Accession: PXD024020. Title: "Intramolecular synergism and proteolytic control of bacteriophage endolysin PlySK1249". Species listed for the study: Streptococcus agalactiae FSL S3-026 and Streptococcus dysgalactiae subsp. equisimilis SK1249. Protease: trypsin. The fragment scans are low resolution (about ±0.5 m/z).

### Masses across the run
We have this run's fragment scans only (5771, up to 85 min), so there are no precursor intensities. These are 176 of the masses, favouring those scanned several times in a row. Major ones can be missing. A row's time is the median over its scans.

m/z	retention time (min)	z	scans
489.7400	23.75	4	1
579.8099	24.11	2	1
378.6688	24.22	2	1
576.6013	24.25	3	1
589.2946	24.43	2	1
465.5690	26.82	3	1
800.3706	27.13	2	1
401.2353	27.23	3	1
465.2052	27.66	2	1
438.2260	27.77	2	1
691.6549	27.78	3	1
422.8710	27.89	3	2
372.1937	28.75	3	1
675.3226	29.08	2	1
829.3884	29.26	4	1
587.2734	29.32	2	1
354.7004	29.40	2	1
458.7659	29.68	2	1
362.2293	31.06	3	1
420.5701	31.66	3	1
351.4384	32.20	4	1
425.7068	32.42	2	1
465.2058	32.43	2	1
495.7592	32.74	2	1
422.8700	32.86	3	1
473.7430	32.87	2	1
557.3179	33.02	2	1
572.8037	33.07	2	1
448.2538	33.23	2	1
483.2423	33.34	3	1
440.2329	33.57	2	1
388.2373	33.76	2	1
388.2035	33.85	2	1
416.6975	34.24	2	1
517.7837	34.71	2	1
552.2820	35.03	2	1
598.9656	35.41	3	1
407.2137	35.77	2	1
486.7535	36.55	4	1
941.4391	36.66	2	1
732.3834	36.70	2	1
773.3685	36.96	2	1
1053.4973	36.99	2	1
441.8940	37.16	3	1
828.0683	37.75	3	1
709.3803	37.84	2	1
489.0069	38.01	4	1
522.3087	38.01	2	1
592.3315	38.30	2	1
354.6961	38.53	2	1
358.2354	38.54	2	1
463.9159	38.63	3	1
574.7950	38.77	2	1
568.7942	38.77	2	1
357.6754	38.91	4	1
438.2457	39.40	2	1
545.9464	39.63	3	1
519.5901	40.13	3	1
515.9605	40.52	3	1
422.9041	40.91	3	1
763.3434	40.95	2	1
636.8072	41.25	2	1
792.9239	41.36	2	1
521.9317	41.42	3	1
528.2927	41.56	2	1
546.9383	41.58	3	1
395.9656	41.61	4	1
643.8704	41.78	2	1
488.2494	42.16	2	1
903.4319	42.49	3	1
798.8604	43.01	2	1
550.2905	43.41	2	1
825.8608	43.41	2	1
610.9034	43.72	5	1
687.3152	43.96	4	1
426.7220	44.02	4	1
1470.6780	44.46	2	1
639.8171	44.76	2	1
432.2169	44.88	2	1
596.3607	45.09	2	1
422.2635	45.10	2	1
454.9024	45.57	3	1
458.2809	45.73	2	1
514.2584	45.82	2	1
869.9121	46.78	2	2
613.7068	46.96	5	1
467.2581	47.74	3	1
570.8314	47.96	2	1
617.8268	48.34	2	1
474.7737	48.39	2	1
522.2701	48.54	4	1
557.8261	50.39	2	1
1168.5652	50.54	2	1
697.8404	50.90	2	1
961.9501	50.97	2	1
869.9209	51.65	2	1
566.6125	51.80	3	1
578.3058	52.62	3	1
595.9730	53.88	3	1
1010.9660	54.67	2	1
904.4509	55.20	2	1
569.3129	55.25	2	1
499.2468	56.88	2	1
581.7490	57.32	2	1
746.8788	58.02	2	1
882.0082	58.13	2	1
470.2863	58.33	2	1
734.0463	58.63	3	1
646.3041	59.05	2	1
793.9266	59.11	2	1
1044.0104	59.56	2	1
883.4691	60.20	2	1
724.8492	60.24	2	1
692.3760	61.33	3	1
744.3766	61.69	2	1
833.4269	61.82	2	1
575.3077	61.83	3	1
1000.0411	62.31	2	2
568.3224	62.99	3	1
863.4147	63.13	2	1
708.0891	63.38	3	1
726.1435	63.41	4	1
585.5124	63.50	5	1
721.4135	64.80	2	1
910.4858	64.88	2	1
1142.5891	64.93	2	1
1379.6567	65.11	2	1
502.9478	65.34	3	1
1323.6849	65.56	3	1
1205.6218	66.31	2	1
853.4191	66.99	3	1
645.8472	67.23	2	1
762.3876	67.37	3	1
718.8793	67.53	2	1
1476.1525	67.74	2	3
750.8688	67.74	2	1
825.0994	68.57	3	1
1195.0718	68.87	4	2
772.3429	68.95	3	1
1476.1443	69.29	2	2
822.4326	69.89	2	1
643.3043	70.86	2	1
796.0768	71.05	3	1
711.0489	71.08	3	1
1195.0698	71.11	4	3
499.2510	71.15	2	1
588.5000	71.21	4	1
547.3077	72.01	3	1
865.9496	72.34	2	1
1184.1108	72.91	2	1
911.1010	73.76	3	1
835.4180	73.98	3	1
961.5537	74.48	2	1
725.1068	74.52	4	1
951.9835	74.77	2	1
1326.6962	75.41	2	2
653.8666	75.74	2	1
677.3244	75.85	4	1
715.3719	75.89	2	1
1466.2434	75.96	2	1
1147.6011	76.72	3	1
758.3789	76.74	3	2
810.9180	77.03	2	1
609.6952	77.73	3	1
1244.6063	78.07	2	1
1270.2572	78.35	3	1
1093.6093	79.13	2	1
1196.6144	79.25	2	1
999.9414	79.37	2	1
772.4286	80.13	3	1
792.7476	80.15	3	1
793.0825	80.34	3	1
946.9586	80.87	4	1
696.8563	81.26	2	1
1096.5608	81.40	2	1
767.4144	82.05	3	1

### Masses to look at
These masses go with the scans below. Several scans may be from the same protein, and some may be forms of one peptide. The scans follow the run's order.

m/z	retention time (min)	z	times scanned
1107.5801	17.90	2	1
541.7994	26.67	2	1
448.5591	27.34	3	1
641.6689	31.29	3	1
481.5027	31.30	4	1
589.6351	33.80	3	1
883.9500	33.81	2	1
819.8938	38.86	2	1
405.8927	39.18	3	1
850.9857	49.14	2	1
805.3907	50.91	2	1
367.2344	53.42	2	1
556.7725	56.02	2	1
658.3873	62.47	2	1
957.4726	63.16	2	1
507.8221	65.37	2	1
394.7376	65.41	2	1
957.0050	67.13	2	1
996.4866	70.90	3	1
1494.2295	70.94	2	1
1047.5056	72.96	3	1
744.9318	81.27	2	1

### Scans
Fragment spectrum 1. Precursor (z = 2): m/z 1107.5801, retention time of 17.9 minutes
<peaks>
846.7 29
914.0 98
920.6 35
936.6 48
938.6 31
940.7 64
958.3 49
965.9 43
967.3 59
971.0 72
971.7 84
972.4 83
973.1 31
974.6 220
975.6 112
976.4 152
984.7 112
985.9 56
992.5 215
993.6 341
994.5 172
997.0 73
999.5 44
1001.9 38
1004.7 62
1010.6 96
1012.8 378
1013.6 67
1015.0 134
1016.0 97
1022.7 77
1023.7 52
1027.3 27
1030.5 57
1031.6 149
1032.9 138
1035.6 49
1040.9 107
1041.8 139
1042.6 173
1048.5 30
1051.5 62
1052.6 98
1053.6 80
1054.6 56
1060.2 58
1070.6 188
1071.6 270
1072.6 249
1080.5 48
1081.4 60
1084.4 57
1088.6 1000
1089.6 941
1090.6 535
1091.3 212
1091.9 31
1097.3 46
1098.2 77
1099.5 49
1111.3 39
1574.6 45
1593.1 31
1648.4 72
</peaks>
Interpreted peaks: no assignments
Peptide matches: no reliable match

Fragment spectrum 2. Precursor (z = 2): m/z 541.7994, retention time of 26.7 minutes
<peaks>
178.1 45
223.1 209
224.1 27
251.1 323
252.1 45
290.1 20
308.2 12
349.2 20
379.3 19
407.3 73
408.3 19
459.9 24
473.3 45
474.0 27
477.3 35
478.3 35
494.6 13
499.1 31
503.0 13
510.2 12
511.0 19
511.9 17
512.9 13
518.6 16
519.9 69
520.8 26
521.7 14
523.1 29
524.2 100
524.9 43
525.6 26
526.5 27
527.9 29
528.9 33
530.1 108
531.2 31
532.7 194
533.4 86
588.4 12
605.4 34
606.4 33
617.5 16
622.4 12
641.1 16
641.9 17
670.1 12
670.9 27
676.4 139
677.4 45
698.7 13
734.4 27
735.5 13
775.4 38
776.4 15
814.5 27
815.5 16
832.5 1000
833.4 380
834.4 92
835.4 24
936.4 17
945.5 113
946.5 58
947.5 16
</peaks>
Interpreted peaks: 349.2 y3 +TTK, 477.3 y5 +GA, 605.4 y6 +Q, 676.4 y7 +A, 775.4 y8 +V, 832.5 y9 +G, 945.5 y10 +I, 473.3 y10^2+, 251.1 b2 +HI, 407.3 b4 +GV, 478.3 b5 +A, 606.4 b6 +Q, 734.4 b8 +GA, 814.5 y9-H2O, 223.1 a2, 532.7 p-H2O^2+, 408.3 b4 13C, 677.4 y7 13C, 735.5 b8 13C, 776.4 y8 13C, 833.4 y9 13C, 946.5 y10 13C
Peptide matches:
* HIGVAQGATTK (confidence 99%)

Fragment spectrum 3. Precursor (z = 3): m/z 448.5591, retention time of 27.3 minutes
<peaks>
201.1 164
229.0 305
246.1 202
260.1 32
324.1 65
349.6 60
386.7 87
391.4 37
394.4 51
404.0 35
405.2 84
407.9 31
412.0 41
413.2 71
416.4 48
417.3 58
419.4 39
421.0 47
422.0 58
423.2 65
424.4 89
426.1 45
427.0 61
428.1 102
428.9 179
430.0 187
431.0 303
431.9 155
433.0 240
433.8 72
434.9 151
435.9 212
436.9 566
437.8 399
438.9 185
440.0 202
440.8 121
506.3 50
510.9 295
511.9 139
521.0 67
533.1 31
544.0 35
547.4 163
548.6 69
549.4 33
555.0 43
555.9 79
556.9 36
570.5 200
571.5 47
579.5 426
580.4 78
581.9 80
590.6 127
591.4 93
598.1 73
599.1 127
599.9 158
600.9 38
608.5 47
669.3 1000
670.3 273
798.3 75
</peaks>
Interpreted peaks: 433.0 y8^2+, 510.9 y9^2+ +R, 579.5 y10^2+ +H, 386.7 y10^3+, 324.1 b2 +WH, 555.9 b9^2+, 570.5 y10-H2O^2+
Peptide matches:
* WHRPNGQYASK (confidence 95%)

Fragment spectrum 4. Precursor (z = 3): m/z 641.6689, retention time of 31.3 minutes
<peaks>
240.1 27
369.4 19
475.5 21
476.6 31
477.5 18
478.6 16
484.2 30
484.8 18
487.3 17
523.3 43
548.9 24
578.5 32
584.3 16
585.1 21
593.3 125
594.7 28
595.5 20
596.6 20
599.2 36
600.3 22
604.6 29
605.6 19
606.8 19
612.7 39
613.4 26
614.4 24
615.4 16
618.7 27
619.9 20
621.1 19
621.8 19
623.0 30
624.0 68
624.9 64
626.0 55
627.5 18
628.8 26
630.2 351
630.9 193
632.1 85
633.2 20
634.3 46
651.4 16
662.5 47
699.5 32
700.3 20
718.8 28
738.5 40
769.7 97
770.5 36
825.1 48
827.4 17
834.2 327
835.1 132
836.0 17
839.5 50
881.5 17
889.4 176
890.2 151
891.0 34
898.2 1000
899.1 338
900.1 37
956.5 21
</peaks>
Interpreted peaks: 523.3 y4, 738.5 y6 +SQ, 839.5 y7 +T, 548.9 y9^2+ +EQ, 662.5 y11^2+ +VQ, 769.7 y13^2+ +TL, 834.2 y14^2+ +E, 898.2 y15^2+ +Q, 699.5 b6, 956.5 b8 +QE, 593.3 b10^2+ +QT, 240.1 b2-NH3, 889.4 y15-H2O^2+ or y15-NH3^2+
Peptide matches:
* KQETLVQEQTSQGYKR (confidence 99%)

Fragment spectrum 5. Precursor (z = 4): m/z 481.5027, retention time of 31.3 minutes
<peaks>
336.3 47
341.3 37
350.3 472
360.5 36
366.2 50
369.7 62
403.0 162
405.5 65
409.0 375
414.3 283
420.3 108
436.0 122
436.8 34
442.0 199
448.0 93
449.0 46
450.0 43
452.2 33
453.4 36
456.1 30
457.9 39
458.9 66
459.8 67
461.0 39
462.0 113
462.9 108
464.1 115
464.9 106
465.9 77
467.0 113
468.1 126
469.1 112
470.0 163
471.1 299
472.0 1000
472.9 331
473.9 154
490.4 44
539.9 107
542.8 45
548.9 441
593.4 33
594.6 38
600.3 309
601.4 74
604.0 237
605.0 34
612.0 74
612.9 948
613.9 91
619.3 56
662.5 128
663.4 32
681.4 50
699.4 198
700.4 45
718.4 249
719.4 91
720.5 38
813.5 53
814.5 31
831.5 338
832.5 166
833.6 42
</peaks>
Same neutral mass as scan 4, in a different charge state and at about the same time. The peaks in common include that scan's b6, y9^2+ and y11^2+.
Interpreted peaks: 420.3 y7^2+, 548.9 y9^2+ +EQ, 612.9 y10^2+ +Q, 409.0 y10^3+, 662.5 y11^2+ +V, 442.0 y11^3+, 600.3 b5, 699.4 b6 +V, 350.3 b6^2+, 414.3 b7^2+ +Q, 681.4 b6-H2O, 601.4 b5 13C, 700.4 b6 13C
Peptide matches:
* KQETLVQEQTSQGYKR (confidence 99%)

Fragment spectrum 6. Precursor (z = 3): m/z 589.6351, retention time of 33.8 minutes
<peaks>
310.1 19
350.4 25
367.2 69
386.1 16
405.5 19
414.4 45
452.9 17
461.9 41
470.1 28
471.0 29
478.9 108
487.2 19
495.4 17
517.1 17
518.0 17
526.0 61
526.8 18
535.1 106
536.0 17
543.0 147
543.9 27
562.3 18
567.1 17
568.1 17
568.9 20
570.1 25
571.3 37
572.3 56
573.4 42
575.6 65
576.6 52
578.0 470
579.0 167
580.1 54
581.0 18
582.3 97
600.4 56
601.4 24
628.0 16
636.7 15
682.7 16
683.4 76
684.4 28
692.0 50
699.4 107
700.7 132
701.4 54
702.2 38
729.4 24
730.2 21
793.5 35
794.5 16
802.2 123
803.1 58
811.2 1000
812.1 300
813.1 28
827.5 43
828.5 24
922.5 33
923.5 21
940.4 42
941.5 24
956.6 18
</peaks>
Against scan 5, the neutral mass is about 156.10 Da lighter. Shared peaks include scan 5's b5, b6 and b7^2+. Moved by the same mass, divided by the ion's charge: scan 5's y10^2+ to 535.1 (y9^2+ here).
Interpreted peaks: 367.2 y3 +GYK, 582.3 y5 +SQ, 683.4 y6 +T, 940.4 y8 +EQ, 535.1 y9^2+ +Q, 600.4 b5, 699.4 b6 +V, 827.5 b7 +Q, 414.4 b7^2+, 478.9 b8^2+ +E, 543.0 b9^2+ +Q, 700.7 b12^2+ +TSQ, 729.4 b13^2+ +G, 811.2 b14^2+ +Y, 802.2 b14-H2O^2+ or b14-NH3^2+, 601.4 b5 13C, 684.4 y6 13C, 828.5 b7 13C, 941.5 y8 13C
Peptide matches:
* KQETLVQEQTSQGYK (confidence 99%)

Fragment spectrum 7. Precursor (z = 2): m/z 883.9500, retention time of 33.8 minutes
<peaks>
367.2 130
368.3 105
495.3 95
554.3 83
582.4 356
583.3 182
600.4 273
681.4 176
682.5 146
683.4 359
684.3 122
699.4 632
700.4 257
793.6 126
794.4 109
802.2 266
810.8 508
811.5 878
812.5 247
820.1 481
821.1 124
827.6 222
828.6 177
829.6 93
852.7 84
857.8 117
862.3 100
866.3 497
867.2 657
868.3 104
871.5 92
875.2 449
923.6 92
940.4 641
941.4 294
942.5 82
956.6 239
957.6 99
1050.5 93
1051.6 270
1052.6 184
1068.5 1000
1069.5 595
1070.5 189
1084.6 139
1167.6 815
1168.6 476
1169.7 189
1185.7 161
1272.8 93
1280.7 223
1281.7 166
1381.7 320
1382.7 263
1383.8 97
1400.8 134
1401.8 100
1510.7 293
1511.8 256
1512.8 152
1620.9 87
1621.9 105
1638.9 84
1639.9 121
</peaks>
Same neutral mass as scan 6, at another charge and at about the same time. The peaks in common include scan 6's b5, b6, b7, y3, y5, y6 and y8.
Interpreted peaks: 367.2 y3 +GYK, 495.3 y4 +Q, 582.4 y5 +S, 683.4 y6 +T, 811.5 y7 +Q, 940.4 y8 +E, 1068.5 y9 +Q, 1167.6 y10 +V, 1280.7 y11 +L, 1381.7 y12 +T, 1510.7 y13 +E, 1638.9 y14 +Q, 820.1 y14^2+, 600.4 b5, 699.4 b6 +V, 827.6 b7 +Q, 956.6 b8 +E, 1084.6 b9 +Q, 1185.7 b10 +T, 1400.8 b12 +SQ, 1620.9 b14 +GY, 1050.5 y9-H2O, 681.4 b6-H2O, 875.2 p-H2O^2+, 684.3 y6 13C, 700.4 b6 13C, 812.5 y7 13C, 941.4 y8 13C, 957.6 b8 13C, 1069.5 y9 13C, 1168.6 y10 13C, 1281.7 y11 13C, 1401.8 b12 13C, 1511.8 y13 13C
Peptide matches:
* KQETLVQEQTSQGYK (confidence 99%)

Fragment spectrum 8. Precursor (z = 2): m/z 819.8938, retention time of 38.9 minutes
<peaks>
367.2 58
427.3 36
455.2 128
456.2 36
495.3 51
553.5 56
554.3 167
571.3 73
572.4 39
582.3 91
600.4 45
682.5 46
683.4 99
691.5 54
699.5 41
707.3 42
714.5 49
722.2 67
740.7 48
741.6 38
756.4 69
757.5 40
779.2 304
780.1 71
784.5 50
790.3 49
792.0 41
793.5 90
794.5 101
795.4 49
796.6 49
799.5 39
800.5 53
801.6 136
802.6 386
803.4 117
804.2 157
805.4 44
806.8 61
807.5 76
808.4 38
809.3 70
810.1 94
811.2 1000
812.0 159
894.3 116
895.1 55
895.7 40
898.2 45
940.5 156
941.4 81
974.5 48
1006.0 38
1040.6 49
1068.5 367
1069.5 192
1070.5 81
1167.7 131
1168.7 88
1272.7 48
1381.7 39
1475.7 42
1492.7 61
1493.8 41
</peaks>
Against scan 6, this peptide measures about 128.11 Da lighter. Shared peaks include that scan's y3, y5, y6 and y8. Moved by the same mass: that scan's b6 to 571.3 (b5 here), b7 to 699.5 (b6 here).
Interpreted peaks: 367.2 y3 +GYK, 495.3 y4 +Q, 582.3 y5 +S, 683.4 y6 +T, 940.5 y8 +EQ, 1068.5 y9 +Q, 1167.7 y10 +V, 1381.7 y12 +TL, 691.5 y12^2+, 571.3 b5, 699.5 b6 +Q, 1272.7 b11, 1492.7 b13 +GY, 793.5 y7-H2O, 794.5 y7-NH3, 455.2 b4-NH3, 553.5 b5-H2O, 554.3 b5-NH3, 1040.6 b9-NH3, 1475.7 b13-NH3, 800.5 a7, 811.2 p-H2O^2+, 456.2 b4-NH3 13C, 795.4 y7-NH3 13C, 941.4 y8 13C, 1069.5 y9 13C, 1168.7 y10 13C
Peptide matches:
* QETLVQEQTSQGYK (confidence 90%)

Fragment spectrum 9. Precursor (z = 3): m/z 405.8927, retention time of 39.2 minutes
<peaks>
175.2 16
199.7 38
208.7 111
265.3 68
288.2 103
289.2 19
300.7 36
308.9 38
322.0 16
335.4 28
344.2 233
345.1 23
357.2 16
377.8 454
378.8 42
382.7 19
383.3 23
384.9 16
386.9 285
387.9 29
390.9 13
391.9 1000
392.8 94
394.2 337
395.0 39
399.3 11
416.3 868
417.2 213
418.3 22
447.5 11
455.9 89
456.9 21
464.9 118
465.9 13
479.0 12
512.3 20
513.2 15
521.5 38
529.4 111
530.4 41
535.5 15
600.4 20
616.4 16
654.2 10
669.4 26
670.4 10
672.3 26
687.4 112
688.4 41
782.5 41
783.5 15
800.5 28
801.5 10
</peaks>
Interpreted peaks: no assignments
Peptide matches: no reliable match

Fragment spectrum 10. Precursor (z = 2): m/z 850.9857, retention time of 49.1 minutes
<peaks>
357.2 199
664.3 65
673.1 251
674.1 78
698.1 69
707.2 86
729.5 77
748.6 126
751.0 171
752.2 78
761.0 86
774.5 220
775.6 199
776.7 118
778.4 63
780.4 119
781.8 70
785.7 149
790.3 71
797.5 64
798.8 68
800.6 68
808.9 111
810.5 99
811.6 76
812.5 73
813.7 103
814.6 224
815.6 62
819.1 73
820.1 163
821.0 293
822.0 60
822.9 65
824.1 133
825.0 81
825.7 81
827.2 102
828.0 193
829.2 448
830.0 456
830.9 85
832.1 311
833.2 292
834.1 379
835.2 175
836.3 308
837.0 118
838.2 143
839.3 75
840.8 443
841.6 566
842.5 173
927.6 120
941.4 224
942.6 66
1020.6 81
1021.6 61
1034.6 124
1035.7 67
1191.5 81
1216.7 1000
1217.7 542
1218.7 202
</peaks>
Interpreted peaks: 774.5 y7, 1020.6 y9 +FV, 1216.7 y11 +PV, 673.1 y12^2+ +K, 751.0 y14^2+ +GV, 357.2 b4, 927.6 b9, 664.3 b7-NH3, 810.5 b8-H2O, 800.6 a8, 841.6 p-H2O^2+, 1021.6 y9 13C, 1217.7 y11 13C
Peptide matches:
* SLGVKPVFVPTTAQTR (confidence 65%)
* another sequence or form (confidence 35%)

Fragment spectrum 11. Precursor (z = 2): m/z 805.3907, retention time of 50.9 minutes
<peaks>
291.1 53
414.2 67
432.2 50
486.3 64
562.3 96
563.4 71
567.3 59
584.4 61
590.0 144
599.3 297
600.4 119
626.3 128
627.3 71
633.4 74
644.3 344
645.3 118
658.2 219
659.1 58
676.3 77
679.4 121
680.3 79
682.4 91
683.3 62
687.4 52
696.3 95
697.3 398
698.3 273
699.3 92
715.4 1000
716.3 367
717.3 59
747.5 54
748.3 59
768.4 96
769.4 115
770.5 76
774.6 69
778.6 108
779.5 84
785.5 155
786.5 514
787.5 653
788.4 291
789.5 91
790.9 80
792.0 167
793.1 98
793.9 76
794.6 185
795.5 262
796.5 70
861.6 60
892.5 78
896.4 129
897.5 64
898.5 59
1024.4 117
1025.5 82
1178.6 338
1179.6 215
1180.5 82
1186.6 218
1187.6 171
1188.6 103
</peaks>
Interpreted peaks: 291.1 y3 +SGK, 567.3 y5 +YL, 682.4 y6 +D, 795.5 y7 +I, 896.4 y8 +T, 1178.6 y11 +PNA, 590.0 y11^2+, 633.4 y12^2+ +S, 432.2 b4, 414.2 b4-H2O, 626.3 b6-NH3, 696.3 b7-H2O, 697.3 b7-NH3, 897.5 y8 13C, 1179.6 y11 13C
Peptide matches:
* ENTSPNATIDYLSGK (confidence 99%)

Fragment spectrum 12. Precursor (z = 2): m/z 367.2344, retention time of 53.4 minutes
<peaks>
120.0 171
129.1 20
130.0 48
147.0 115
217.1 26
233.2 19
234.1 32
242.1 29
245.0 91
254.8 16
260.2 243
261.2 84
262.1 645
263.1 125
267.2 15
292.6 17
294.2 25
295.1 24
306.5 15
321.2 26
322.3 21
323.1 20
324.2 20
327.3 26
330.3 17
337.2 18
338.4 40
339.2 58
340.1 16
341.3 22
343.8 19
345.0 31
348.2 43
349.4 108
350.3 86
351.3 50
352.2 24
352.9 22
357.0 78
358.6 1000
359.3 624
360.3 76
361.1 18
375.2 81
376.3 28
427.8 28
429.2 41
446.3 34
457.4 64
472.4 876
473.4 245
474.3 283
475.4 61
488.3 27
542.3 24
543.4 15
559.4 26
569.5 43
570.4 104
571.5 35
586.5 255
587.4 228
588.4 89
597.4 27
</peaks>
Interpreted peaks: 147.0 y1 +K, 359.3 y3 +LV, 472.4 y4 +L, 586.5 y6 +GG, 262.1 b3 +FGG, 375.2 b4 +L, 488.3 b5 +L, 341.3 y3-H2O, 234.1 a3, 559.4 a6, 358.6 p-H2O^2+, 360.3 y3 13C, 376.3 b4 13C, 473.4 y4 13C
Peptide matches:
* FGGLLVK (confidence 35%)
* FGGLVLK (confidence 5%)
* another sequence or form (confidence 60%)
The peaks leave doubt about the order of one residue pair.

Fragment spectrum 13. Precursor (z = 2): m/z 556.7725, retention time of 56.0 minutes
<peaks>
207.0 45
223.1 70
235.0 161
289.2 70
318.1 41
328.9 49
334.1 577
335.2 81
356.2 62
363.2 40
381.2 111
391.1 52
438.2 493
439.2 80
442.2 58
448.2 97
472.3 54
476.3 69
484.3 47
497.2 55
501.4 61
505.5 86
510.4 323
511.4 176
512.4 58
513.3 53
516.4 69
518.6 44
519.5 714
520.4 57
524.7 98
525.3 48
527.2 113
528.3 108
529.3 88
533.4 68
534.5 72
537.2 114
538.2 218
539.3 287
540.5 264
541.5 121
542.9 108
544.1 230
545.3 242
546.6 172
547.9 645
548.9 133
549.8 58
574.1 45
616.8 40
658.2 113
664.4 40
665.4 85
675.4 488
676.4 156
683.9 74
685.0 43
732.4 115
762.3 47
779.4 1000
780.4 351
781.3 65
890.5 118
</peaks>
Interpreted peaks: 223.1 y2 +FG, 381.2 y4 +GT, 438.2 y5 +G, 665.4 y7 +NI, 779.4 y9 +GG, 235.0 b2 +AY, 334.1 b3 +V, 391.1 b4 +G, 448.2 b5 +G, 675.4 b7 +NI, 732.4 b8 +G, 890.5 b10 +GT, 533.4 y6-H2O, 762.3 y9-NH3, 545.3 b6-NH3, 547.9 p-H2O^2+, 439.2 y5 13C, 676.4 b7 13C, 780.4 y9 13C
Peptide matches:
* AYVGGNIGGTFG (confidence 99%)

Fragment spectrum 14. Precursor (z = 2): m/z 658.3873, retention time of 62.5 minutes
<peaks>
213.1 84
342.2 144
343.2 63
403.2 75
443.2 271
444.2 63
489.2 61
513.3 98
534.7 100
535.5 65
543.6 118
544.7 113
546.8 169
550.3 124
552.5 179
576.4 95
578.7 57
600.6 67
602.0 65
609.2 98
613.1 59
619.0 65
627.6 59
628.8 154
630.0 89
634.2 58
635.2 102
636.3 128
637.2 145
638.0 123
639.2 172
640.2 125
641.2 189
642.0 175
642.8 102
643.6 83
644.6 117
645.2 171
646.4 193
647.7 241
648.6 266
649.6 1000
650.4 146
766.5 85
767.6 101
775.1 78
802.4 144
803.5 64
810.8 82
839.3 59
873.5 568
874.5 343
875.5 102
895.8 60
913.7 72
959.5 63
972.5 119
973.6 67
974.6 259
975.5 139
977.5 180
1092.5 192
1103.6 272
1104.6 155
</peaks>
Interpreted peaks: 403.2 y4, 550.3 y5 +F, 873.5 y8 +PIL, 974.6 y9 +T, 1103.6 y10 +E, 552.5 y10^2+, 213.1 b2 +VL, 342.2 b3 +E, 443.2 b4 +T, 766.5 b7 +PIL, 913.7 b8 +F, 649.6 p-H2O^2+, 444.2 b4 13C, 874.5 y8 13C, 975.5 y9 13C, 1104.6 y10 13C
Peptide matches:
* VLETPILFQGAK (confidence 99%)

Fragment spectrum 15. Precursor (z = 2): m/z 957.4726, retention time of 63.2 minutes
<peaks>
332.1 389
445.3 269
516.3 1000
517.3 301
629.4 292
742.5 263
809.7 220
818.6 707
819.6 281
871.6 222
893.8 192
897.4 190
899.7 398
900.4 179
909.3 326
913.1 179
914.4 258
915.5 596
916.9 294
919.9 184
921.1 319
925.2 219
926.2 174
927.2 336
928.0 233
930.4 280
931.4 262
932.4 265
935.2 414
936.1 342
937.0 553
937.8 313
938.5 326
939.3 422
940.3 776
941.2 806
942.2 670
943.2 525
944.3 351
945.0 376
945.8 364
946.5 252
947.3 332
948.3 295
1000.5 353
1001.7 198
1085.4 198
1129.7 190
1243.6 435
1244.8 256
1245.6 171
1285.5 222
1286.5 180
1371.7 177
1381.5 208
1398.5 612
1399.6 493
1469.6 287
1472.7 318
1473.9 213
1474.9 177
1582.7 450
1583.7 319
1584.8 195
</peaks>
Interpreted peaks: 332.1 y3 +GQK, 445.3 y4 +L, 516.3 y5 +A, 629.4 y6 +I, 742.5 y7 +L, 871.6 y8 +E, 1000.5 y9 +E, 1129.7 y10 +E, 1243.6 y11 +N, 1371.7 y12 +Q, 1472.7 y13 +T, 818.6 y14^2+ +Y, 914.4 b7, 1285.5 b10 +EEL, 1398.5 b11 +I, 1469.6 b12 +A, 1582.7 b13 +L, 897.4 b7-NH3, 1381.5 b11-NH3, 517.3 y5 13C, 1244.8 y11 13C, 1286.5 b10 13C, 1399.6 b11 13C, 1473.9 y13 13C, 1583.7 b13 13C
Peptide matches:
* MFYTQNEEELIALGQK (confidence 99%)

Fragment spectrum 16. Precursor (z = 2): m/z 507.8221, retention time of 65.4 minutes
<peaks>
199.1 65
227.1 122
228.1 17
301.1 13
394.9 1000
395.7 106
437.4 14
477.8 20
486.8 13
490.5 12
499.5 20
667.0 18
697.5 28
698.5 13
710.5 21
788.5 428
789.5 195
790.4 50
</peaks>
Interpreted peaks: 788.5 y7, 394.9 y7^2+, 227.1 b2 +LL, 437.4 b4 +PI, 697.5 b6 +FI, 199.1 a2, 698.5 b6 13C, 789.5 y7 13C
Peptide matches:
* LLPIFIGNK (confidence 90%)

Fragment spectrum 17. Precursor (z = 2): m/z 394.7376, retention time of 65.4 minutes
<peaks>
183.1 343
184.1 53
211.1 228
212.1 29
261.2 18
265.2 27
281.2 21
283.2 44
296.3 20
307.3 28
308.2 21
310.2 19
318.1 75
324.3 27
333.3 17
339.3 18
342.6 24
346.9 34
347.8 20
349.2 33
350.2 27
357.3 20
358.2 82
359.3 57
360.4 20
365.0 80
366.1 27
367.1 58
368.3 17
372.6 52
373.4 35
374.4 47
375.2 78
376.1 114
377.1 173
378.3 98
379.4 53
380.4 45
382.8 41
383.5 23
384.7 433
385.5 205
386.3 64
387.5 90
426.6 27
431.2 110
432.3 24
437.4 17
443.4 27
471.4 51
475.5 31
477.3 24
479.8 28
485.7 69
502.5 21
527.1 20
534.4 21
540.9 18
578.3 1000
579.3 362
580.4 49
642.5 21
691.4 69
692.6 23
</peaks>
Interpreted peaks: 318.1 y3 +GNK, 431.2 y4 +I, 578.3 y5 +F, 691.4 y6 +I, 211.1 b2 +PI, 358.2 b3 +F, 183.1 a2, 432.3 y4 13C, 579.3 y5 13C, 692.6 y6 13C
Peptide matches:
* PIFIGNK (confidence 99%)

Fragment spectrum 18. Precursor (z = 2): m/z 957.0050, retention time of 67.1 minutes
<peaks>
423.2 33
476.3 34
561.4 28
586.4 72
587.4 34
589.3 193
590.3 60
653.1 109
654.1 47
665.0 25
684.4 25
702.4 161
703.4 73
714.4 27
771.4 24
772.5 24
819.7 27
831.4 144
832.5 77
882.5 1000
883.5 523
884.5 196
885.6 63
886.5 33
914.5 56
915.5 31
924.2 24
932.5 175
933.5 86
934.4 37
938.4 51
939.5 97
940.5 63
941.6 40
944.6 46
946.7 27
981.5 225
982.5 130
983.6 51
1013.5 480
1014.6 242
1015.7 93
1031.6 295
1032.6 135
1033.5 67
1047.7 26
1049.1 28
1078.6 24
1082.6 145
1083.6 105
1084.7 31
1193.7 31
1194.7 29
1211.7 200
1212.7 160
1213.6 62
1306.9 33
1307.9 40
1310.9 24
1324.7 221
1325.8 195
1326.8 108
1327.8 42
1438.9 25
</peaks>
Interpreted peaks: 423.2 y3 +LYK, 586.4 y4 +Y, 714.4 y5 +Q, 882.5 y7 +PA, 981.5 y8 +V, 1082.6 y9 +T, 1211.7 y10 +E, 1324.7 y11 +I, 476.3 b4, 589.3 b5 +I, 702.4 b6 +I, 831.4 b7 +E, 932.5 b8 +T, 1031.6 b9 +V, 1193.7 y10-H2O, 684.4 b6-H2O, 914.5 b8-H2O, 1013.5 b9-H2O, 561.4 a5, 587.4 y4 13C, 590.3 b5 13C, 703.4 b6 13C, 832.5 b7 13C, 883.5 y7 13C, 933.5 b8 13C, 982.5 y8 13C, 1032.6 b9 13C, 1083.6 y9 13C, 1212.7 y10 13C, 1325.8 y11 13C
Peptide matches:
* FEQAIIETVPAQYLYK (confidence 99%)

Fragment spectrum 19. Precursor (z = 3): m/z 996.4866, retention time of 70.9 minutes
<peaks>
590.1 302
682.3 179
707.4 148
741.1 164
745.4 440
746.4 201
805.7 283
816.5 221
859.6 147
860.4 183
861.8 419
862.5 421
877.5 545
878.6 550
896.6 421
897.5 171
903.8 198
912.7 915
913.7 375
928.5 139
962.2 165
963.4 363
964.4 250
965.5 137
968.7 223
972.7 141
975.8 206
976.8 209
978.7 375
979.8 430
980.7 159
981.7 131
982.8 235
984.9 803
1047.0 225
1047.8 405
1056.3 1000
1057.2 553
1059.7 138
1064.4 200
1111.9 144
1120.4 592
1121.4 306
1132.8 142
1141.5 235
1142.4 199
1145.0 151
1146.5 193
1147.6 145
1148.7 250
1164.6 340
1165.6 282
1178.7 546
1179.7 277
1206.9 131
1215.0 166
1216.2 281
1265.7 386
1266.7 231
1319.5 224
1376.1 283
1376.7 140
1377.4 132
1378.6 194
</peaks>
Against scan 11, this peptide measures about 1377.67 Da heavier. Shared peaks include scan 11's y6, y8, y11 and y11^2+.
Interpreted peaks: 682.3 y6, 896.6 y8 +TI, 1178.7 y11 +PNA, 590.1 y11^2+, 741.1 y14^2+ +NTS, 805.7 y15^2+ +E, 912.7 y17^2+ +TL, 962.2 y18^2+ +V, 1056.3 y20^2+ +ST, 1141.5 y22^2+ +GI, 1215.0 y23^2+ +F, 707.4 b6, 877.5 b8 +GI, 1164.6 b11 +STV, 860.4 b8-NH3, 745.4 b14-H2O^2+, 861.8 b16^2+ or y16^2+, 1265.7 y12 or b12, 897.5 y8 13C, 1165.6 b11 13C, 1179.7 y11 13C
Peptide matches:
* STQDQFGISTVTLENTSPNATIDYLSGK (confidence 90%)

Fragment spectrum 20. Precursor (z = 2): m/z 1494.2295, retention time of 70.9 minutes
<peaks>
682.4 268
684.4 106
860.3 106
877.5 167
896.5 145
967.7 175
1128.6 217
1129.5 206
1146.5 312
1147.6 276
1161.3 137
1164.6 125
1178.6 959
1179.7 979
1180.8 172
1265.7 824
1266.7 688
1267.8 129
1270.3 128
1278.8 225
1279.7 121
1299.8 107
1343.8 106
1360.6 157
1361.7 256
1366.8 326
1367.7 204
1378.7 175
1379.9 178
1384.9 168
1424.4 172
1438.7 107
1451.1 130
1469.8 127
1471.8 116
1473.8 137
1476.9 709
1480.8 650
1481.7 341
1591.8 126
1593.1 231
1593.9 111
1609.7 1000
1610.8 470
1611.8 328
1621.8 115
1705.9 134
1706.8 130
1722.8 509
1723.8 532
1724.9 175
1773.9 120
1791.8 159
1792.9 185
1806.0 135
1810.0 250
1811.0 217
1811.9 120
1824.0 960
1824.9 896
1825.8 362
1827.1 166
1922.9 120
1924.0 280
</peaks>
Same neutral mass as scan 19, in a different charge state and at about the same time. Recurring here: scan 19's b8, b11, y6, y8 and y11.
Interpreted peaks: 682.4 y6, 896.5 y8 +TI, 967.7 y9 +A, 1178.6 y11 +PN, 1366.8 y13 +TS, 1480.8 y14 +N, 1609.7 y15 +E, 1824.0 y17 +TL, 1922.9 y18 +V, 1278.8 y24^2+, 877.5 b8, 1164.6 b11 +STV, 1378.7 b13 +TL, 1621.8 b15 +EN, 1810.0 b17 +TS, 1591.8 y15-H2O, 860.3 b8-NH3, 1146.5 b11-H2O, 1360.6 b13-H2O, 1361.7 b13-NH3, 1791.8 b17-H2O, 1265.7 y12 or b12, 1705.9 y16-NH3 or b16-NH3, 1722.8 y16 or b16, 1367.7 y13 13C, 1379.9 b13 13C, 1481.7 y14 13C, 1610.8 y15 13C, 1811.0 b17 13C, 1824.9 y17 13C
Peptide matches:
* STQDQFGISTVTLENTSPNATIDYLSGK (confidence 99%)

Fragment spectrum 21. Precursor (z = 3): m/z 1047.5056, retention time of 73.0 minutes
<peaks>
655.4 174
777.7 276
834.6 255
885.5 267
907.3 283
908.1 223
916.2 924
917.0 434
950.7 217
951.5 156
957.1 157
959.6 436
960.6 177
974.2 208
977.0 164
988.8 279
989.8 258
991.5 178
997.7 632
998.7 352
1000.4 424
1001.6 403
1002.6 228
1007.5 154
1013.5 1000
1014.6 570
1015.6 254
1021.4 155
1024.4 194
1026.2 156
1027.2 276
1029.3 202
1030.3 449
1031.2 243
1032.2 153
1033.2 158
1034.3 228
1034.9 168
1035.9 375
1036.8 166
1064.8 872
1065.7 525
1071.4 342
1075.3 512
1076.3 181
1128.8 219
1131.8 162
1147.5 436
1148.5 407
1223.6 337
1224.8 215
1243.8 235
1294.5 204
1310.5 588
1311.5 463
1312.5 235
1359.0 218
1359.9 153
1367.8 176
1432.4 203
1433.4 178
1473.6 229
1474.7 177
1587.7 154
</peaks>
Interpreted peaks: 655.4 y5, 1000.4 y8 +DTE, 1147.5 y9 +F, 1310.5 y10 +Y, 1473.6 y11 +Y, 1587.7 y12 +N, 959.6 y15^2+ +TQT, 1064.8 y17^2+ +PI, 1013.5 b9, 1223.6 b11 +PI, 777.7 b14^2+ +TQT, 834.6 b15^2+ +N, 916.2 b16^2+ +Y, 997.7 b17^2+ +Y, 1071.4 b18^2+ +F, 1243.8 b21^2+ +DTE, 1367.8 b23^2+ +TF, 1432.4 b24^2+ +E, 885.5 b8 or y7, 1128.8 b19^2+ or y18^2+, 1014.6 b9 13C, 1224.8 b11 13C, 1311.5 y10 13C, 1474.7 y11 13C
Peptide matches:
* LTSLFSHVQPITQTNYYFDTETFEMK (confidence 99%)

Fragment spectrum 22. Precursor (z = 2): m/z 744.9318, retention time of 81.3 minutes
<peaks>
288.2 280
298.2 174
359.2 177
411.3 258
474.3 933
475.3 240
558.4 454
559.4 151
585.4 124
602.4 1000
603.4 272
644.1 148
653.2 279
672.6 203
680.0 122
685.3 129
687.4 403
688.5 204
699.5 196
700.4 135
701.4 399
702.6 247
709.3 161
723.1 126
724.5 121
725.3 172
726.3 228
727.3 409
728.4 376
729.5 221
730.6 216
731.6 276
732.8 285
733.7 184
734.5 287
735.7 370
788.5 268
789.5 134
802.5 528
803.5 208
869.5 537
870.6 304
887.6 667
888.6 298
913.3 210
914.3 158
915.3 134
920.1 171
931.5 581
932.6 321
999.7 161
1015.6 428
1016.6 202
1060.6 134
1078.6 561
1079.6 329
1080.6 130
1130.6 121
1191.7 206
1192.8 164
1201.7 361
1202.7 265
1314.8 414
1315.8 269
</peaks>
Interpreted peaks: 288.2 y2 +LR, 359.2 y3 +A, 474.3 y4 +D, 602.4 y5 +Q, 701.4 y6 +V, 802.5 y7 +T, 931.5 y8 +E, 1078.6 y9 +F, 1191.7 y10 +L, 653.2 y11^2+ +I, 298.2 b3 +ALI, 411.3 b4 +L, 558.4 b5 +F, 687.4 b6 +E, 788.5 b7 +T, 887.6 b8 +V, 1015.6 b9 +Q, 1130.6 b10 +D, 1201.7 b11 +A, 1314.8 b12 +L, 585.4 y5-NH3, 1060.6 y9-H2O, 869.5 b8-H2O, 735.7 p-H2O^2+, 475.3 y4 13C, 559.4 b5 13C, 603.4 y5 13C, 688.5 b6 13C, 789.5 b7 13C, 803.5 y7 13C, 870.6 b8-H2O 13C, 888.6 b8 13C, 932.6 y8 13C, 1016.6 b9 13C, 1079.6 y9 13C, 1192.8 y10 13C, 1202.7 b11 13C, 1315.8 b12 13C
Peptide matches:
* ALILFETVQDALR (confidence 90%)

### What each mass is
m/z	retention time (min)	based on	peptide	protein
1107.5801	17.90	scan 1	not assigned	-
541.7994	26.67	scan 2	HIGVAQGATTK	Glutamine ABC transporter substrate-binding protein (A0A0E1EL34)
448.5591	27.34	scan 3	WHRPNGQYASK	Endonuclease (A0A0G9JEY7)
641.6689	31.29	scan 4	KQETLVQEQTSQGYKR	Endonuclease (A0A0G9JEY7)
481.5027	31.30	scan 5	KQETLVQEQTSQGYKR	Endonuclease (A0A0G9JEY7)
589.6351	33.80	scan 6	KQETLVQEQTSQGYK	Endonuclease (A0A0G9JEY7)
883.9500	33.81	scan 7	KQETLVQEQTSQGYK	Endonuclease (A0A0G9JEY7)
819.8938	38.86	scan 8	QETLVQEQTSQGYK	Endonuclease (A0A0G9JEY7)
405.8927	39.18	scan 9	not assigned	-
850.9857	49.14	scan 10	SLGVKPVFVPTTAQTR (uncertain)	Glutamine ABC transporter substrate-binding protein (A0A0E1EL34), if the peptide is right
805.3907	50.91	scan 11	ENTSPNATIDYLSGK	Endonuclease (A0A0G9JEY7)
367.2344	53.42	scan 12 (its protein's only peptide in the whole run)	FGGLLVK (only a guess)	rmuC, if the peptide is right (rests on one peptide)
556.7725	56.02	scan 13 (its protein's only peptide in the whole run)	AYVGGNIGGTFG	Signal peptide (A0A0H1UN48) (rests on one peptide)
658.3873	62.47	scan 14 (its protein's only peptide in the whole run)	VLETPILFQGAK	yqaB (rests on one peptide)
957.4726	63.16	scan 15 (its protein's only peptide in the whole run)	MFYTQNEEELIALGQK	tsaE (rests on one peptide)
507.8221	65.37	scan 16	LLPIFIGNK	Endonuclease (A0A0G9JEY7)
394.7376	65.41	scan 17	PIFIGNK	Endonuclease (A0A0G9JEY7)
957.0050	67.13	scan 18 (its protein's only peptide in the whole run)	FEQAIIETVPAQYLYK	efp (rests on one peptide)
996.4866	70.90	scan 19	STQDQFGISTVTLENTSPNATIDYLSGK	Endonuclease (A0A0G9JEY7)
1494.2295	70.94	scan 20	STQDQFGISTVTLENTSPNATIDYLSGK	Endonuclease (A0A0G9JEY7)
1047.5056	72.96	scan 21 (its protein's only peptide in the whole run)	LTSLFSHVQPITQTNYYFDTETFEMK	Adenylate cyclase (A0A0E1EHE9) (rests on one peptide)
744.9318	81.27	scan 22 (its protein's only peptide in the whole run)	ALILFETVQDALR	PTS system mannose-specific EIIAB component (A0A853P233) (rests on one peptide)

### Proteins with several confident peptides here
- Scans 3, 4, 5, 6, 7, 8, 11, 16, 17, 19 and 20: 8 peptides of Endonuclease (C4618_05225, A0A0G9JEY7). These scans cover residues 206-242, 313-328 and 334-344 of its 354 residues.